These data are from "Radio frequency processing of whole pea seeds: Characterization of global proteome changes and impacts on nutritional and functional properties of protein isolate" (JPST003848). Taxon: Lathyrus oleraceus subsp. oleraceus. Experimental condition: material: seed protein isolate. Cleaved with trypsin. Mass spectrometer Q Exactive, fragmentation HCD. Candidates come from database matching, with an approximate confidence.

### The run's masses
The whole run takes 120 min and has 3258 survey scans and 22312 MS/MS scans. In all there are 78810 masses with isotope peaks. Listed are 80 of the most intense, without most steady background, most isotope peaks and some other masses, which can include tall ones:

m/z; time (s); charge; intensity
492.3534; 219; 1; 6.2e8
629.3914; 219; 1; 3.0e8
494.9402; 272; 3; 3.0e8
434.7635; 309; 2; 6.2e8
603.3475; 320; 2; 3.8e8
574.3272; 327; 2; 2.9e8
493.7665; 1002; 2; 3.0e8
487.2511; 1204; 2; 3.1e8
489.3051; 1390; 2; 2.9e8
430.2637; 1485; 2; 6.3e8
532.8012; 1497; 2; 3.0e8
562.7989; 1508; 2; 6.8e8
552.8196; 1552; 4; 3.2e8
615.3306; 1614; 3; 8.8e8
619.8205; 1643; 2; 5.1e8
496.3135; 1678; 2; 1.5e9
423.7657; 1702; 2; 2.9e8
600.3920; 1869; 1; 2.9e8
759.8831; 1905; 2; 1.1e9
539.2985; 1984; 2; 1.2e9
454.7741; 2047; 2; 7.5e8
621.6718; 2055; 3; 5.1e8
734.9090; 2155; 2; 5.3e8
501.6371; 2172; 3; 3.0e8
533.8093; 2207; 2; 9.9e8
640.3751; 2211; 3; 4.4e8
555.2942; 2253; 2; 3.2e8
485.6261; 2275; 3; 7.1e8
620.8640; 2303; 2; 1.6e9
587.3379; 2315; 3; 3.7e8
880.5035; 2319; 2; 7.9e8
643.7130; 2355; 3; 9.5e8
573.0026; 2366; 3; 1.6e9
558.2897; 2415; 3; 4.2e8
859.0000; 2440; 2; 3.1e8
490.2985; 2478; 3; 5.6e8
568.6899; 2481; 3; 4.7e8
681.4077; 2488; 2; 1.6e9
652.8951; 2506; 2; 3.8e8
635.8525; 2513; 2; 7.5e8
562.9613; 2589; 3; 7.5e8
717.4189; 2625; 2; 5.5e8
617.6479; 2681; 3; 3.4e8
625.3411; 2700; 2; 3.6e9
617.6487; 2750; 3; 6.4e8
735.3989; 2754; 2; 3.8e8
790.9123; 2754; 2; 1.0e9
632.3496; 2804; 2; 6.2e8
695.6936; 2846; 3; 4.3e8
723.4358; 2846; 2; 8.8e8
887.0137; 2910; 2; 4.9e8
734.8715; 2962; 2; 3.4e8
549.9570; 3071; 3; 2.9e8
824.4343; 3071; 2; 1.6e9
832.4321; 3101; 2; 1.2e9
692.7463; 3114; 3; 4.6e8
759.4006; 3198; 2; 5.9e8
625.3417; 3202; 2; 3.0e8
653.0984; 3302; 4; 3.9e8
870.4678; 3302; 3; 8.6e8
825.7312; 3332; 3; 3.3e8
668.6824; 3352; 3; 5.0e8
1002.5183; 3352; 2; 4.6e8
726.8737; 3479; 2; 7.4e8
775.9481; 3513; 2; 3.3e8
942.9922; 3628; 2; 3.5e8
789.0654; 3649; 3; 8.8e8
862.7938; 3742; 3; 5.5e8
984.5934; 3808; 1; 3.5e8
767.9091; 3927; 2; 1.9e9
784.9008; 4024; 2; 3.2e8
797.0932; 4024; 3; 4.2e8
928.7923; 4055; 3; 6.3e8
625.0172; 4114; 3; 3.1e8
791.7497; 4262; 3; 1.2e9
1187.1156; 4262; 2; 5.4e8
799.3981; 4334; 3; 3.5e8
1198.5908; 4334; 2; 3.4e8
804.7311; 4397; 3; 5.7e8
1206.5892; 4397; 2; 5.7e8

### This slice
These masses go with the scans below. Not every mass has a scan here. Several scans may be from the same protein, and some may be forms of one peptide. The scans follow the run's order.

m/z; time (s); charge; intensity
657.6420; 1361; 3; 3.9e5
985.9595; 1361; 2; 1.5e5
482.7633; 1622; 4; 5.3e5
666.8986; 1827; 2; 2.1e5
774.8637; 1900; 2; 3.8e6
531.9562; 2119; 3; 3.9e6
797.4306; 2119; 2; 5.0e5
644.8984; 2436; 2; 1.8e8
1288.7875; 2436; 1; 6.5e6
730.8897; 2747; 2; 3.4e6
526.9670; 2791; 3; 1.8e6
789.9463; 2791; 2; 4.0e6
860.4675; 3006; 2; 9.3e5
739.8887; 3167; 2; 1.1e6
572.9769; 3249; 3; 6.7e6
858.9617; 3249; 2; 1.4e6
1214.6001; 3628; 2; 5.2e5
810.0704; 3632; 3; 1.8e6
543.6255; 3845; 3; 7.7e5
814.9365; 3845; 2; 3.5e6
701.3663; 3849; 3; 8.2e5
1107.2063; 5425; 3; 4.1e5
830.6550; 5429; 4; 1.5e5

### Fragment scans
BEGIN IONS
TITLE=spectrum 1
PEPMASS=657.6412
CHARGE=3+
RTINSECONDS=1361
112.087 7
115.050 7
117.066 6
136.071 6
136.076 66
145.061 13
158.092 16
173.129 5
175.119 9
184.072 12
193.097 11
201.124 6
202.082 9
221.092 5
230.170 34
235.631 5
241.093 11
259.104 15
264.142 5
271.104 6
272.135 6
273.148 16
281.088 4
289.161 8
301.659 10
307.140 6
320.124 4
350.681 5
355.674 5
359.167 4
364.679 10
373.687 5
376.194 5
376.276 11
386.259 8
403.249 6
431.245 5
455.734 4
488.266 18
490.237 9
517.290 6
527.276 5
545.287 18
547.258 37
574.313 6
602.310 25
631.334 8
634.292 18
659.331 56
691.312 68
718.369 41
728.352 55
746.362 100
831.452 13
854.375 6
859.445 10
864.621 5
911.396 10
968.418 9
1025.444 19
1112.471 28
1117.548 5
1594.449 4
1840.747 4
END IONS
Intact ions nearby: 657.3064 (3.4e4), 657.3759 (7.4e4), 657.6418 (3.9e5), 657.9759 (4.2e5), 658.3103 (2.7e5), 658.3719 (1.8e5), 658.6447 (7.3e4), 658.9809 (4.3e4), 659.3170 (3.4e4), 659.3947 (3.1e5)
Annotation:
mz,ion
175.119,y1
289.161,y3
376.194,y4
490.237,y6
547.258,y7
634.292,y8
691.312,y9
854.375,y10
911.396,y11
968.418,y12
1025.444,y13
1112.471,y14
431.245,b3
488.266,b4
545.287,b5
602.310,b6
659.331,b7
746.362,b8
859.445,b9
1117.548,b13
158.092,y1-NH3
272.135,y3-NH3
359.167,y4-NH3
527.276,b5-H2O
728.352,b8-H2O
403.249,a3
517.290,a5
574.313,a6
631.334,a7
718.369,a8
831.452,a9
115.050,internal GG
117.066,internal GS-CO
145.061,internal GS
173.129,internal SI-CO
184.072,internal GSG-H2O
193.097,internal GY-CO
201.124,internal SI
202.082,internal GSG
221.092,internal GY
259.104,internal GSGG
112.087,immonium R-NH3
136.076,immonium Y
230.170,cleaved tag
Match: (tmt)-GGSGGGGSISGGGYGSGGGSGGR - very high, 99%
Source protein: Keratin, type II cytoskeletal 2 epidermal (KRT2, P35908, Homo sapiens) (or a close relative), a common contaminant

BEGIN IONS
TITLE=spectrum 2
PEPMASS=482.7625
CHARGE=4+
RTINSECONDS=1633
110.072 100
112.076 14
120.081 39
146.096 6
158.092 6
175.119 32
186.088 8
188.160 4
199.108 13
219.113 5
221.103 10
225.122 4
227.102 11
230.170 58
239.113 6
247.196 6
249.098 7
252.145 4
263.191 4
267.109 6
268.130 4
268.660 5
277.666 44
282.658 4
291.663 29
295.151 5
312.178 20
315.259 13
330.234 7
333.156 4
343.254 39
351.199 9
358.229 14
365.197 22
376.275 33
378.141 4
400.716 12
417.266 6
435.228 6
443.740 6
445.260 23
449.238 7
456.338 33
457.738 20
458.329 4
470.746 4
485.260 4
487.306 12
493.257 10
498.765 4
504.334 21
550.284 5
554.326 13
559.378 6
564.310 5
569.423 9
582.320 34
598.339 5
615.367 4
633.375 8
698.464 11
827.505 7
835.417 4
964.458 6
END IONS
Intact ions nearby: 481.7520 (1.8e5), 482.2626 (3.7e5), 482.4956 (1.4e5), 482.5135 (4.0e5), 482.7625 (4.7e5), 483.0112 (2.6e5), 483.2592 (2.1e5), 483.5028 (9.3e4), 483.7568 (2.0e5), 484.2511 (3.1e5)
Annotation: no ion series assigned
Match: no confident match

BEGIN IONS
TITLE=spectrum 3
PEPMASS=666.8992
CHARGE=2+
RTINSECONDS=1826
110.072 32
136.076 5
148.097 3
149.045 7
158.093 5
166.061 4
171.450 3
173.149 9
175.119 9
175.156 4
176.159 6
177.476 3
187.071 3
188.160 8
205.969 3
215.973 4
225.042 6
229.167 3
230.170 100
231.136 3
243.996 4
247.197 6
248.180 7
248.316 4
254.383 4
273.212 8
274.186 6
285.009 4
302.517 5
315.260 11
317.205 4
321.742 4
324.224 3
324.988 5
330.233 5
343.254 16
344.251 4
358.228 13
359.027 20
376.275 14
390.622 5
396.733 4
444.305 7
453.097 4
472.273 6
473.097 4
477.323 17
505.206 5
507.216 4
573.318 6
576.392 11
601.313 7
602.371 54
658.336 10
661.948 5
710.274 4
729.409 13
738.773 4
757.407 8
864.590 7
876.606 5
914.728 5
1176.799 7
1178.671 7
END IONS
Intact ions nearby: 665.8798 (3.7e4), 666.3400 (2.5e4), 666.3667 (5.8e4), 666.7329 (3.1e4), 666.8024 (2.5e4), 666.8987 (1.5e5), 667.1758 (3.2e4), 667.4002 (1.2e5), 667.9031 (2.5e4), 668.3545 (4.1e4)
Annotation:
mz,ion
376.275,y1
477.323,y2
576.392,y3
358.228,b1
472.273,b2
601.313,b3
658.336,b4
757.407,b5
330.233,a1
573.318,a3
729.409,a5
230.170,cleaved tag
Match: (tmt)-QNEGVVTK(tmt) - high, 90%
Source protein: Aminomethyltransferase, mitochondrial (GDCST, P49364)

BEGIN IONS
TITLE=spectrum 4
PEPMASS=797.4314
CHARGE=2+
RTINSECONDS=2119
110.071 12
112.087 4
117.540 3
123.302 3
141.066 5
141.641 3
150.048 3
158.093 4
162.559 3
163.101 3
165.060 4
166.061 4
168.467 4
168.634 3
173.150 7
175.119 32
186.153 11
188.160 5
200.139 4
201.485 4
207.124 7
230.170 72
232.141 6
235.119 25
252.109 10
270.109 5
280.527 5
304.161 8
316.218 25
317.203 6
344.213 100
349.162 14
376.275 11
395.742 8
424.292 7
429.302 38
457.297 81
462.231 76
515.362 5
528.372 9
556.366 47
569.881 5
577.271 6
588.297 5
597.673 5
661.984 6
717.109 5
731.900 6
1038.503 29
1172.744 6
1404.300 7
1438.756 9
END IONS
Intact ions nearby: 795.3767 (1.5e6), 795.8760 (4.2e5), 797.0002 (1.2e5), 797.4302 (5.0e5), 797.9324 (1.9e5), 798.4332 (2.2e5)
Annotation:
mz,ion
175.119,y1
304.161,y2
462.231,y4
1038.503,y9
344.213,b1
457.297,b2
556.366,b3
158.093,y1-NH3
316.218,a1
429.302,a2
528.372,a3
207.124,internal PH-CO
235.119,internal PH
252.109,internal HN
349.162,internal PHN
577.271,internal PHNID
110.071,immonium H
112.087,immonium R-NH3
230.170,cleaved tag
Match: (tmt)-NLVPHNIDGTER - very high, 98%
Source protein: Alpha-dioxygenase PIOX (alphaDOX1, Q5GQ66)

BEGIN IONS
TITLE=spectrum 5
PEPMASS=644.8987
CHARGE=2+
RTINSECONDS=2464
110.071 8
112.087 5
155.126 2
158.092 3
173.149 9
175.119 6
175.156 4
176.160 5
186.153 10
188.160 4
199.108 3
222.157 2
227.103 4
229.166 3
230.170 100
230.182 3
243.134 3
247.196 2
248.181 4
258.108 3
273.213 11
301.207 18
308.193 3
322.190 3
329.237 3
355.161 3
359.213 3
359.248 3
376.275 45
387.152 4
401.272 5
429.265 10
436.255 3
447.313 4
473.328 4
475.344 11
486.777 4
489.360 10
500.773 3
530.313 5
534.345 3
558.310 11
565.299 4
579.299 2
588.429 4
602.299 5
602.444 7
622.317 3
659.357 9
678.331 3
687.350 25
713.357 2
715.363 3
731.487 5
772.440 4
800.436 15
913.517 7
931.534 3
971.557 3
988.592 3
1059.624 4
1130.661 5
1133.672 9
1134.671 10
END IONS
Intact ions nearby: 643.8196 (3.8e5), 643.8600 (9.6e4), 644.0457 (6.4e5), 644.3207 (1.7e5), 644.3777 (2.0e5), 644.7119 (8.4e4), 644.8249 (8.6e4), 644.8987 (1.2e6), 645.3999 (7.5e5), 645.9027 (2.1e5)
Annotation:
mz,ion
376.275,y1
489.360,y2
602.444,y3
731.487,y4
988.592,y6
301.207,b1
429.265,b2
558.310,b3
687.350,b4
800.436,b5
913.517,b6
359.248,y1-NH3
971.557,y6-NH3
273.213,a1
401.272,a2
530.313,a3
659.357,a4
772.440,a5
387.152,internal QEE
230.170,cleaved tag
Match: (tmt)-AQEELIK(tmt) - very high, 99%
Source protein: phosphoenolpyruvate carboxylase (KIW84_044165, A0A9D5ASN8)

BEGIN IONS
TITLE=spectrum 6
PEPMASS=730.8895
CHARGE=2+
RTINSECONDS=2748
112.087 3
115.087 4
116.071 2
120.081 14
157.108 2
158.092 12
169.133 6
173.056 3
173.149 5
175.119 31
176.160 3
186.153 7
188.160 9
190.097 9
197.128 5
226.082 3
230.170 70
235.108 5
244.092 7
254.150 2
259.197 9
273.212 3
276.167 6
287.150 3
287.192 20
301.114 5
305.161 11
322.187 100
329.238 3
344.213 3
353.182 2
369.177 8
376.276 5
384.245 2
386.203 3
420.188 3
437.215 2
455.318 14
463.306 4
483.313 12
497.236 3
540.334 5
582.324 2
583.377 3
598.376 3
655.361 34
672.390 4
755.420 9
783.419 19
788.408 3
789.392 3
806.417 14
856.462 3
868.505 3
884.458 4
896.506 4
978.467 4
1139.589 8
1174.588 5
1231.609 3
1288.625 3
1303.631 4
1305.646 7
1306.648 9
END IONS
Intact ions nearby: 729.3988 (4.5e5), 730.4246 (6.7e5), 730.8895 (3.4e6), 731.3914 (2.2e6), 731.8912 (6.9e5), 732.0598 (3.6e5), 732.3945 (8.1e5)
Annotation:
mz,ion
175.119,y1
322.187,y2
437.215,y3
806.417,y6
978.467,y8
1174.588,y10
287.192,b1
384.245,b2
483.313,b3
540.334,b4
655.361,b5
783.419,b6
896.506,b7
1139.589,b9
157.108,y1-H2O
158.092,y1-NH3
305.161,y2-NH3
420.188,y3-NH3
788.408,y6-H2O
789.392,y6-NH3
259.197,a1
455.318,a3
755.420,a6
868.505,a7
169.133,internal PV-CO
173.056,internal GD
197.128,internal PV
244.092,internal DQ
254.150,internal PVG
301.114,internal GDQ
369.177,internal PVGD
497.236,internal PVGDQ
112.087,immonium R-NH3
120.081,immonium F
230.170,cleaved tag
Match: (tmt)-GPVGDQIQDFR - very high, 99%
Source protein: GOLD domain-containing protein (KIW84_020064, A0A9D4Y8P1)

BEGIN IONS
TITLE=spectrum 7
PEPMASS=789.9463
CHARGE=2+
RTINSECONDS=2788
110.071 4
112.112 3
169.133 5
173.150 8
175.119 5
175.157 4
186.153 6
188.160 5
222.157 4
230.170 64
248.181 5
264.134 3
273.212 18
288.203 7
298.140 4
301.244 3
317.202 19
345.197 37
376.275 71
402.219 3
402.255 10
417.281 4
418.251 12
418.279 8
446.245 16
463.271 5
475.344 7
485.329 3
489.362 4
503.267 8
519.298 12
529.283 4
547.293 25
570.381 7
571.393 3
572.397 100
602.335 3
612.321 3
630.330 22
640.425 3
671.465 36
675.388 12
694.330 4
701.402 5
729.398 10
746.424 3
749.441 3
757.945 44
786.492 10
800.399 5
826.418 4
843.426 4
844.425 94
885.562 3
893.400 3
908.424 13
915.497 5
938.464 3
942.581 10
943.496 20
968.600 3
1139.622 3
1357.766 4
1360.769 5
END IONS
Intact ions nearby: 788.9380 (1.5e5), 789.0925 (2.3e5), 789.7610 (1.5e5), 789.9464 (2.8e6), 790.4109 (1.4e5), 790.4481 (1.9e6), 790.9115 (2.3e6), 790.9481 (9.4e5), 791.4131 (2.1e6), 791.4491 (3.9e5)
Annotation:
mz,ion
376.275,y1
475.344,y2
572.397,y3
671.465,y4
786.492,y5
885.562,y6
345.197,b1
446.245,b2
547.293,b3
694.330,b4
908.424,b6
968.600,y7-CH4SO
529.283,b3-H2O
630.330,b4-CH4SO
729.398,b5-CH4SO
844.425,b6-CH4SO
943.496,b7-CH4SO
1139.622,b9-CH4SO
317.202,a1
418.251,a2
519.298,a3
757.945,precursor-CH4SO(2+)
230.170,cleaved tag
Match: (tmt)-DTTM(ox)VDVPVK(tmt) - very high, 99%
Source protein: Water stress and hypersensitive response domain-containing protein (KIW84_045346, A0A9D5AWM0)

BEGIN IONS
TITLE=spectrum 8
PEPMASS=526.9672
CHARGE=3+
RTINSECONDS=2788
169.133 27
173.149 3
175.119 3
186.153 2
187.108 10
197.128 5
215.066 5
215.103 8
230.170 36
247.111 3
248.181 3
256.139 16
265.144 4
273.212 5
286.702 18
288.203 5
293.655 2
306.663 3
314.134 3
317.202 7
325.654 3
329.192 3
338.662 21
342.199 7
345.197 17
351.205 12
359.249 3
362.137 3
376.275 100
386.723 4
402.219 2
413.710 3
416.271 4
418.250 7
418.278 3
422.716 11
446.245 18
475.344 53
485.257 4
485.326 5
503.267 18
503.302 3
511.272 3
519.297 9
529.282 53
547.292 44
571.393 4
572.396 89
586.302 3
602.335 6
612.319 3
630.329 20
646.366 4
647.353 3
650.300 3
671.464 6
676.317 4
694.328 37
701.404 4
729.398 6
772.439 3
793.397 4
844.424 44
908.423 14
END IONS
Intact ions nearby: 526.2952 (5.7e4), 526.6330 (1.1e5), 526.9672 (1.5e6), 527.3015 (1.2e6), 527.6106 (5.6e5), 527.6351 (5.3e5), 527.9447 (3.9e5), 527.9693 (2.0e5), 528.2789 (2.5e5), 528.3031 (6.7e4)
The same neutral mass as scan 7, at another charge and at about the same time. The peaks in common include scan 7's b2, b3, b4, b6, y1, y2, y3 and y4.
Annotation:
mz,ion
376.275,y1
475.344,y2
572.396,y3
286.702,y3(2+)
671.464,y4
345.197,b1
446.245,b2
547.292,b3
694.328,b4
793.397,b5
908.423,b6
359.249,y1-NH3
529.282,b3-H2O
630.329,b4-CH4SO
676.317,b4-H2O
729.398,b5-CH4SO
844.424,b6-CH4SO
317.202,a1
418.250,a2
519.297,a3
169.133,internal VP-CO
187.108,internal VD-CO
197.128,internal VP
215.103,internal VD
247.111,internal M(ox)V
362.137,internal M(ox)VD
230.170,cleaved tag
Match: (tmt)-DTTM(ox)VDVPVK(tmt) - very high, 99%
Source protein: Water stress and hypersensitive response domain-containing protein (KIW84_045346, A0A9D5AWM0)

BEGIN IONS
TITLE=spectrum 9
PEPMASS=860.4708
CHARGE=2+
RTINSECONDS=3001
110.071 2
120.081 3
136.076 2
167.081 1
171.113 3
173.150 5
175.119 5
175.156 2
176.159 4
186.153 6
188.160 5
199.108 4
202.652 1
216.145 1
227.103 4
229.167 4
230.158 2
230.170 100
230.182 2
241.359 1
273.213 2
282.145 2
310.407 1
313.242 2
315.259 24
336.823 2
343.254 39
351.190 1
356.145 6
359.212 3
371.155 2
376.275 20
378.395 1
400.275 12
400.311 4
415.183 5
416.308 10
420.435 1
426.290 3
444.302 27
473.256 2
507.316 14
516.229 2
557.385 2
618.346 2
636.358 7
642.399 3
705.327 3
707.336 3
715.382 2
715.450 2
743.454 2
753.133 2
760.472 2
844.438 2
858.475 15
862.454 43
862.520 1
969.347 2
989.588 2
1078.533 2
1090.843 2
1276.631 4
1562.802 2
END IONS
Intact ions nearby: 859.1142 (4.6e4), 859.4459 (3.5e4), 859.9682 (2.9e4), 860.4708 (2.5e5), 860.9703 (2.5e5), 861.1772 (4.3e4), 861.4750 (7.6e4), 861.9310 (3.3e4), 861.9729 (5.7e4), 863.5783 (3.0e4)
Annotation:
mz,ion
376.275,y1
507.316,y2
636.358,y3
862.454,y5
1078.533,y7
1276.631,y9
343.254,b1
444.302,b2
642.399,b4
743.454,b5
858.475,b6
618.346,y3-H2O
844.438,y5-H2O
426.290,b2-H2O
315.259,a1
416.308,a2
715.450,a5
171.113,internal TP-CO
199.108,internal TP
227.103,internal PE
356.145,internal PEE
415.183,internal PTTD
230.170,cleaved tag
Match: (tmt)-LTPTTDPEEMK(tmt) - very high, 99%
Source protein: N-acyl-aliphatic-L-amino acid amidohydrolase (KIW84_022447, A0A9D4YEF2)

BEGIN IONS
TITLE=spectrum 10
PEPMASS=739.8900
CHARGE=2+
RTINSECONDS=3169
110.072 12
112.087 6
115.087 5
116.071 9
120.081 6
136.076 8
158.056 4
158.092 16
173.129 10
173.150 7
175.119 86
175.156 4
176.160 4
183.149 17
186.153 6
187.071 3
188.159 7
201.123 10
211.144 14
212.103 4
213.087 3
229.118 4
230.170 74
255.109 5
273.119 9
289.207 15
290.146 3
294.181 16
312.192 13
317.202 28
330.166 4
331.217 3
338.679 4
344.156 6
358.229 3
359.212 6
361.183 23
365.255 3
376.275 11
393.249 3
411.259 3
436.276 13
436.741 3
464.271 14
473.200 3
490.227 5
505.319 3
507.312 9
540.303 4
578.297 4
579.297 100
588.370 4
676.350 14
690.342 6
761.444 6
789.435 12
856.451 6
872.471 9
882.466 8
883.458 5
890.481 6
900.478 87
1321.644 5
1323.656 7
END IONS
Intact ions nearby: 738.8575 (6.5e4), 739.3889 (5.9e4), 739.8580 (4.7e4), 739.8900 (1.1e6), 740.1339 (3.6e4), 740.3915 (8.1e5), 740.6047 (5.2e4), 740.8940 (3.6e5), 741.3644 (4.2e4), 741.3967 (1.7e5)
Annotation:
mz,ion
175.119,y1
290.146,y2
361.183,y3
490.227,y4
690.342,y6
900.478,y8
317.202,b1
464.271,b2
579.297,b3
676.350,b4
789.435,b5
890.481,b6
158.092,y1-NH3
273.119,y2-NH3
344.156,y3-NH3
473.200,y4-NH3
882.466,y8-H2O
883.458,y8-NH3
872.471,b6-H2O
289.207,a1
436.276,a2
761.444,a5
173.129,internal TV-CO
183.149,internal PI-CO
187.071,internal AD
201.123,internal TV
211.144,internal PI
213.087,internal DP
229.118,internal VE
294.181,internal PIT-H2O
312.192,internal PIT
330.166,internal TVE
411.259,internal PITV
540.303,internal PITVE
112.087,immonium R-NH3
120.081,immonium F
230.170,cleaved tag
Match: (tmt)-SFDPITVEADR - very high, 99%
Source protein: Protein disulfide-isomerase (KIW84_057702, A0A9D4X3V5)

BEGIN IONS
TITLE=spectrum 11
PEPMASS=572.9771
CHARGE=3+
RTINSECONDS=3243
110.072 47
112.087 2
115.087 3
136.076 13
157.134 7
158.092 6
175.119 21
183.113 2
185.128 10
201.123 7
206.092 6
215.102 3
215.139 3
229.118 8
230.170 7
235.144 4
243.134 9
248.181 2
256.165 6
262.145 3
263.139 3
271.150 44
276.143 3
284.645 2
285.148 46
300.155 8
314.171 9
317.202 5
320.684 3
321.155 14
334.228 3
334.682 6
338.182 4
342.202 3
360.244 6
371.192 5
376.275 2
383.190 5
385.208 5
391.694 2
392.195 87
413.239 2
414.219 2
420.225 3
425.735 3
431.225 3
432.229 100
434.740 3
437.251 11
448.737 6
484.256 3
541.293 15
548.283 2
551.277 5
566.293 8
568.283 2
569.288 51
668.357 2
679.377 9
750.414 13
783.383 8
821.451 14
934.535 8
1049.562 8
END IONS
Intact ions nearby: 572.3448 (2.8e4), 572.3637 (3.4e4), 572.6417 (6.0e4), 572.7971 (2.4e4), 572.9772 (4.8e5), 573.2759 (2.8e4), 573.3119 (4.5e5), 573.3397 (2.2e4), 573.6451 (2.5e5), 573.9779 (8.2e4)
Annotation:
mz,ion
175.119,y1
338.182,y2
437.251,y3
566.293,y4
679.377,y5
750.414,y6
821.451,y7
934.535,y8
1049.562,y9
317.202,b1
432.229,b2
569.288,b3
285.148,b3(2+)
668.357,b4
334.682,b4(2+)
783.383,b5
392.195,b5(2+)
448.737,b6(2+)
484.256,b7(2+)
158.092,y1-NH3
321.155,y2-NH3
420.225,y3-NH3
548.283,y4-H2O
414.219,b2-H2O
551.277,b3-H2O
276.143,b3-H2O(2+)
383.190,b5-H2O(2+)
541.293,a3
157.134,internal LA-CO
185.128,internal LA
201.123,internal DL-CO
215.102,internal VD
215.139,internal LE-CO
229.118,internal DL
235.144,internal VY-CO
243.134,internal LE
256.165,internal LAA
263.139,internal VY
300.155,internal DLA
314.171,internal ALE
342.202,internal LEV
371.192,internal DLAA
385.208,internal AALE
413.239,internal ALEV
110.072,immonium H
112.087,immonium R-NH3
136.076,immonium Y
230.170,cleaved tag
Match: (tmt)-SDHVDLAALEVYR - very high, 99%
Source protein: Alpha-dioxygenase PIOX (alphaDOX1, Q5GQ66)

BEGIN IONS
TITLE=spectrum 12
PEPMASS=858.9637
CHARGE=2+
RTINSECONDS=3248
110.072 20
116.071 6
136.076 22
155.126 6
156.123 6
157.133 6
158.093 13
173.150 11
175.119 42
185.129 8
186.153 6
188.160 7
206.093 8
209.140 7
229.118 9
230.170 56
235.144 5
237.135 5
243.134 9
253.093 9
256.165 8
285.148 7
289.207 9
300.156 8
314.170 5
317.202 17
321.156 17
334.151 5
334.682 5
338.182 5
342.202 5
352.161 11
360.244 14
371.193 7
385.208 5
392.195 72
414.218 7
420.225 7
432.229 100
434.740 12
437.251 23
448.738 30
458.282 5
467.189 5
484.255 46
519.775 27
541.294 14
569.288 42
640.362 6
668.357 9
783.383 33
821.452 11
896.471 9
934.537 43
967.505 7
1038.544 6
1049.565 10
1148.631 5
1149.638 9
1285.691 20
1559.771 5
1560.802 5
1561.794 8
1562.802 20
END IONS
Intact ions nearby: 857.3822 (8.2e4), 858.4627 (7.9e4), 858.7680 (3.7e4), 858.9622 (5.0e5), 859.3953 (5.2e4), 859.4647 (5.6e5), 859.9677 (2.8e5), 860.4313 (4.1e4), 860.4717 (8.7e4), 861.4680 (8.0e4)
The same neutral mass as scan 11, in a different charge state and at about the same time. Shared peaks include that scan's b6(2+), b7(2+), y1, y2, y3, y7, y8 and y9.
Annotation:
mz,ion
175.119,y1
338.182,y2
437.251,y3
821.452,y7
934.537,y8
1049.565,y9
1148.631,y10
1285.691,y11
317.202,b1
432.229,b2
569.288,b3
668.357,b4
783.383,b5
896.471,b6
448.738,b6(2+)
967.505,b7
484.255,b7(2+)
1038.544,b8
519.775,b8(2+)
158.093,y1-NH3
321.156,y2-NH3
420.225,y3-NH3
414.218,b2-H2O
289.207,a1
541.294,a3
640.362,a4
157.133,internal LA-CO
185.129,internal LA
209.140,internal HV-CO
229.118,internal DL
237.135,internal HV
243.134,internal LE
253.093,internal DH
256.165,internal LAA
300.156,internal DLA
314.170,internal ALE
342.202,internal LEV
352.161,internal DHV
371.193,internal DLAA
385.208,internal AALE
467.189,internal DHVD
110.072,immonium H
136.076,immonium Y
230.170,cleaved tag
Match: (tmt)-SDHVDLAALEVYR - very high, 99%
Source protein: Alpha-dioxygenase PIOX (alphaDOX1, Q5GQ66)

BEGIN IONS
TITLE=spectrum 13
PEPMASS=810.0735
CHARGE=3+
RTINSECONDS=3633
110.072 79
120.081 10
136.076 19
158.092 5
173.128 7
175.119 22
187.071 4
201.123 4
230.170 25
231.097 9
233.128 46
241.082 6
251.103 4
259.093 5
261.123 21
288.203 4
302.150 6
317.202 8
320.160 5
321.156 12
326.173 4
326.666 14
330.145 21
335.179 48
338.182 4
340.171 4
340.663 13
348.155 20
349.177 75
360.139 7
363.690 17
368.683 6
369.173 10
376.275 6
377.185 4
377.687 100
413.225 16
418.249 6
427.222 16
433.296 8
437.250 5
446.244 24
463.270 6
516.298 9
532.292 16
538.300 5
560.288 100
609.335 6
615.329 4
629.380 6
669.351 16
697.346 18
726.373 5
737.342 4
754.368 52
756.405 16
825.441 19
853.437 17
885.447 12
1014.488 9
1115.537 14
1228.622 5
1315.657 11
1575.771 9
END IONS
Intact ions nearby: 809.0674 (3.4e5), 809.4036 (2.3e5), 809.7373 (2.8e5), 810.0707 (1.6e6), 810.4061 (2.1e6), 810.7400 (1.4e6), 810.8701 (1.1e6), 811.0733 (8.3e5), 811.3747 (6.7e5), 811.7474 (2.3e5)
Annotation:
mz,ion
175.119,y1
338.182,y2
437.250,y3
538.300,y4
609.335,y5
756.405,y6
885.447,y7
1014.488,y8
1115.537,y9
1228.622,y10
1315.657,y11
1575.771,y13
317.202,b1
446.244,b2
560.288,b3
697.346,b4
349.177,b4(2+)
754.368,b5
377.687,b5(2+)
853.437,b6
427.222,b6(2+)
158.092,y1-NH3
321.156,y2-NH3
340.171,b4-H2O(2+)
340.663,b4-NH3(2+)
737.342,b5-NH3
368.683,b5-H2O(2+)
369.173,b5-NH3(2+)
418.249,a2
532.292,a3
669.351,a4
726.373,a5
825.441,a6
173.128,internal SL-CO
201.123,internal SL
231.097,internal TE
233.128,internal PY-CO
241.082,internal EE-H2O
251.103,internal YS
259.093,internal EE
261.123,internal PY
302.150,internal FAT-H2O
320.160,internal FAT
330.145,internal PYS-H2O
348.155,internal PYS
360.139,internal TEE
110.072,immonium H
120.081,immonium F
136.076,immonium Y
230.170,cleaved tag
Match: (tmt)-SENHGVPYSLTEEFATVYR - very high, 99%
Source protein: Alpha-dioxygenase PIOX (alphaDOX1, Q5GQ66)

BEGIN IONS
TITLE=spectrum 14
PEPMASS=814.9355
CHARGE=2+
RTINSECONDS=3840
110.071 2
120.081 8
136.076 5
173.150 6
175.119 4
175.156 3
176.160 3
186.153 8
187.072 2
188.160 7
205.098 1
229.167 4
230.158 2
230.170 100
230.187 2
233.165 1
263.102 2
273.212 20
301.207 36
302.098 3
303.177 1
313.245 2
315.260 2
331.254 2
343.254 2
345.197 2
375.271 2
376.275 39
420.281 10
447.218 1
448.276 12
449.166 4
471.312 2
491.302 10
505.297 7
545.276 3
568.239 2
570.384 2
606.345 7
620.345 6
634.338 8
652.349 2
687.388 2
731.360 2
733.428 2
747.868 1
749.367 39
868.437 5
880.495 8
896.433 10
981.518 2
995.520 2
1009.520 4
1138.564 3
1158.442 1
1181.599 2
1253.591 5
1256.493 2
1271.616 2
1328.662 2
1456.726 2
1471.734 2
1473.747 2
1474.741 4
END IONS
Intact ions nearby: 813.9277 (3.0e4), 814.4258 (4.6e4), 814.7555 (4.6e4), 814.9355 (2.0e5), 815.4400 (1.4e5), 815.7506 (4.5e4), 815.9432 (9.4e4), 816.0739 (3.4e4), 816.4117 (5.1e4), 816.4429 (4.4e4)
Annotation:
mz,ion
376.275,y1
491.302,y2
620.345,y3
733.428,y4
880.495,y5
995.520,y6
1181.599,y8
1328.662,y9
301.207,b1
448.276,b2
505.297,b3
634.338,b4
749.367,b5
896.433,b6
1009.520,b7
1138.564,b8
1253.591,b9
731.360,b5-H2O
273.212,a1
420.281,a2
606.345,a4
868.437,a6
981.518,a7
187.072,internal GE
205.098,internal FG
263.102,internal DF
302.098,internal GED
449.166,internal FGED
120.081,immonium F
230.170,cleaved tag
Match: (tmt)-AFGEDFLEDK(tmt) - very high, 99%
Source protein: Protein disulfide-isomerase (KIW84_057702, A0A9D4X3V5)

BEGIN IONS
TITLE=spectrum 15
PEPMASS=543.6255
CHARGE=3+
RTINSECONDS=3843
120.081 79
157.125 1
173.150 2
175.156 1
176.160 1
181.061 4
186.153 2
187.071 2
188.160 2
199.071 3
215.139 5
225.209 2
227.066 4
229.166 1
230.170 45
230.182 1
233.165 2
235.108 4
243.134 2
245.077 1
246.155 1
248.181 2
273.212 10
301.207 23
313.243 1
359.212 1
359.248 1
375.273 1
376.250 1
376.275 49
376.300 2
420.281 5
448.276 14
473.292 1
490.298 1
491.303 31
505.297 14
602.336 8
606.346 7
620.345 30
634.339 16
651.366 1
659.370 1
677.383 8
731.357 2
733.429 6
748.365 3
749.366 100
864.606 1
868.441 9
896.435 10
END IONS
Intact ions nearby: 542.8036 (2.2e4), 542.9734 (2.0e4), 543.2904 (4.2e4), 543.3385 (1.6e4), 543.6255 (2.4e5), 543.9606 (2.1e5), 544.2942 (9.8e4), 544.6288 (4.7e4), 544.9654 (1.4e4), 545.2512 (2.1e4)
Same neutral mass as scan 14, at another charge and at about the same time. Recurring here: that scan's b3, b4, b5, b6, y1, y2, y3 and y4.
Annotation:
mz,ion
376.275,y1
491.303,y2
246.155,y2(2+)
620.345,y3
733.429,y4
301.207,b1
448.276,b2
505.297,b3
634.339,b4
749.366,b5
896.435,b6
359.248,y1-NH3
473.292,y2-H2O
602.336,y3-H2O
731.357,b5-H2O
273.212,a1
420.281,a2
606.346,a4
868.441,a6
187.071,internal GE
215.139,internal LE-CO
227.066,internal ED-H2O
243.134,internal LE
245.077,internal ED
120.081,immonium F
230.170,cleaved tag
Match: (tmt)-AFGEDFLEDK(tmt) - very high, 99%
Source protein: Protein disulfide-isomerase (KIW84_057702, A0A9D4X3V5)

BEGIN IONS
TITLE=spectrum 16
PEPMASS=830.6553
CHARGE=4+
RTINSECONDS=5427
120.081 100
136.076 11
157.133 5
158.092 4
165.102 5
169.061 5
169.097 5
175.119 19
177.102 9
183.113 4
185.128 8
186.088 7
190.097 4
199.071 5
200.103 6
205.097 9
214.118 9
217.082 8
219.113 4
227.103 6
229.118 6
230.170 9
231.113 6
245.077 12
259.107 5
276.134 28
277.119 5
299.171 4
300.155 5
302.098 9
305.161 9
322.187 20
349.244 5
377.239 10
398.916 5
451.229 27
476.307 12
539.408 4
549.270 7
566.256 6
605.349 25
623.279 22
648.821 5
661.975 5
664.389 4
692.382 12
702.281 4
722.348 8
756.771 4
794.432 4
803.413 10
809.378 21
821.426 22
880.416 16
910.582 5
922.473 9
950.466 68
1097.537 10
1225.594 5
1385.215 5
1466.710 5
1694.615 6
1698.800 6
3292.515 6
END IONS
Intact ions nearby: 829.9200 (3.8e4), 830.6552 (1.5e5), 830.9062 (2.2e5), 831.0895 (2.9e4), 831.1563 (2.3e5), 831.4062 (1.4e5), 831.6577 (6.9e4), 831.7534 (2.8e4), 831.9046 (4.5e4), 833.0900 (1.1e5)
Annotation:
mz,ion
175.119,y1
322.187,y2
451.229,y3
566.256,y4
623.279,y5
722.348,y6
809.378,y7
880.416,y8
377.239,b1
476.307,b2
605.349,b3
692.382,b4
821.426,b5
950.466,b6
1097.537,b7
1225.594,b8
158.092,y1-NH3
305.161,y2-NH3
803.413,b5-H2O
349.244,a1
664.389,a4
922.473,a6
157.133,internal AL-CO
177.102,internal GF-CO
185.128,internal AL
186.088,internal GQ
199.071,internal ES-H2O
200.103,internal QA
205.097,internal GF
214.118,internal NV
217.082,internal ES
219.113,internal FA
229.118,internal VE
245.077,internal DE
259.107,internal EF-H2O
276.134,internal FQ
277.119,internal EF
299.171,internal ALN
300.155,internal ALD
302.098,internal DEG
120.081,immonium F
230.170,cleaved tag
Match: (tmt)-FVESEEFQALNVGFALDEGQASVGDEFR - very high, 99%
Source protein: N-acyl-aliphatic-L-amino acid amidohydrolase (KIW84_022447, A0A9D4YEF2)

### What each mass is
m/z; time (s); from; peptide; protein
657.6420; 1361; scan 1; (tmt)-GGSGGGGSISGGGYGSGGGSGGR; KRT2 of Homo sapiens (or a close relative), a contaminant
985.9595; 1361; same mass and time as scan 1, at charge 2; (tmt)-GGSGGGGSISGGGYGSGGGSGGR; KRT2 of Homo sapiens (or a close relative), a contaminant
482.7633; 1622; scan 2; unlabelled; -
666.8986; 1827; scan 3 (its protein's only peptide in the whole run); (tmt)-QNEGVVTK(tmt); GDCST (rests on one peptide)
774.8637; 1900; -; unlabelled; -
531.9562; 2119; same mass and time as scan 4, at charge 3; (tmt)-NLVPHNIDGTER; alphaDOX1
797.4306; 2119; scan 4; (tmt)-NLVPHNIDGTER; alphaDOX1
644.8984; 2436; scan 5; (tmt)-AQEELIK(tmt); phosphoenolpyruvate carboxylase (A0A9D5ASN8)
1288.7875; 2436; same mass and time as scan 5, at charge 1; (tmt)-AQEELIK(tmt); phosphoenolpyruvate carboxylase (A0A9D5ASN8)
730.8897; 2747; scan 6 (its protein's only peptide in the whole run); (tmt)-GPVGDQIQDFR; GOLD domain-containing protein (A0A9D4Y8P1) (rests on one peptide)
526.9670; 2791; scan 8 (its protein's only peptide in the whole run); (tmt)-DTTM(ox)VDVPVK(tmt); Water stress and hypersensitive response domain-containing protein (A0A9D5AWM0) (rests on one peptide)
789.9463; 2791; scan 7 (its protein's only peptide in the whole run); (tmt)-DTTM(ox)VDVPVK(tmt); Water stress and hypersensitive response domain-containing protein (A0A9D5AWM0) (rests on one peptide)
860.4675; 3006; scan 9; (tmt)-LTPTTDPEEMK(tmt); N-acyl-aliphatic-L-amino acid amidohydrolase (A0A9D4YEF2)
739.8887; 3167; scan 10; (tmt)-SFDPITVEADR; Protein disulfide-isomerase (A0A9D4X3V5)
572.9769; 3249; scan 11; (tmt)-SDHVDLAALEVYR; alphaDOX1
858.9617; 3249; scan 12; (tmt)-SDHVDLAALEVYR; alphaDOX1
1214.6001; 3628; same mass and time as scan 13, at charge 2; (tmt)-SENHGVPYSLTEEFATVYR; alphaDOX1
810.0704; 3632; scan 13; (tmt)-SENHGVPYSLTEEFATVYR; alphaDOX1
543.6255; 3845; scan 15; (tmt)-AFGEDFLEDK(tmt); Protein disulfide-isomerase (A0A9D4X3V5)
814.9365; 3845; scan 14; (tmt)-AFGEDFLEDK(tmt); Protein disulfide-isomerase (A0A9D4X3V5)
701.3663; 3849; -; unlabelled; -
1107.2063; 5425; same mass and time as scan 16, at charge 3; (tmt)-FVESEEFQALNVGFALDEGQASVGDEFR; N-acyl-aliphatic-L-amino acid amidohydrolase (A0A9D4YEF2)
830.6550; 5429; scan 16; (tmt)-FVESEEFQALNVGFALDEGQASVGDEFR; N-acyl-aliphatic-L-amino acid amidohydrolase (A0A9D4YEF2)

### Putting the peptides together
- Scans 4, 11, 12 and 13: 3 peptides of Alpha-dioxygenase PIOX (alphaDOX1, Q5GQ66). These scans cover residues 373-391 and 466-490 of its 643 residues.
- Scans 9 and 16: 2 peptides of N-acyl-aliphatic-L-amino acid amidohydrolase (KIW84_022447, A0A9D4YEF2). These scans cover residues 183-210 and 307-317 of its 557 residues.
- Scans 10, 14 and 15: 2 peptides of Protein disulfide-isomerase (KIW84_057702, A0A9D4X3V5). These scans cover residues 392-401 and 502-512 of its 568 residues.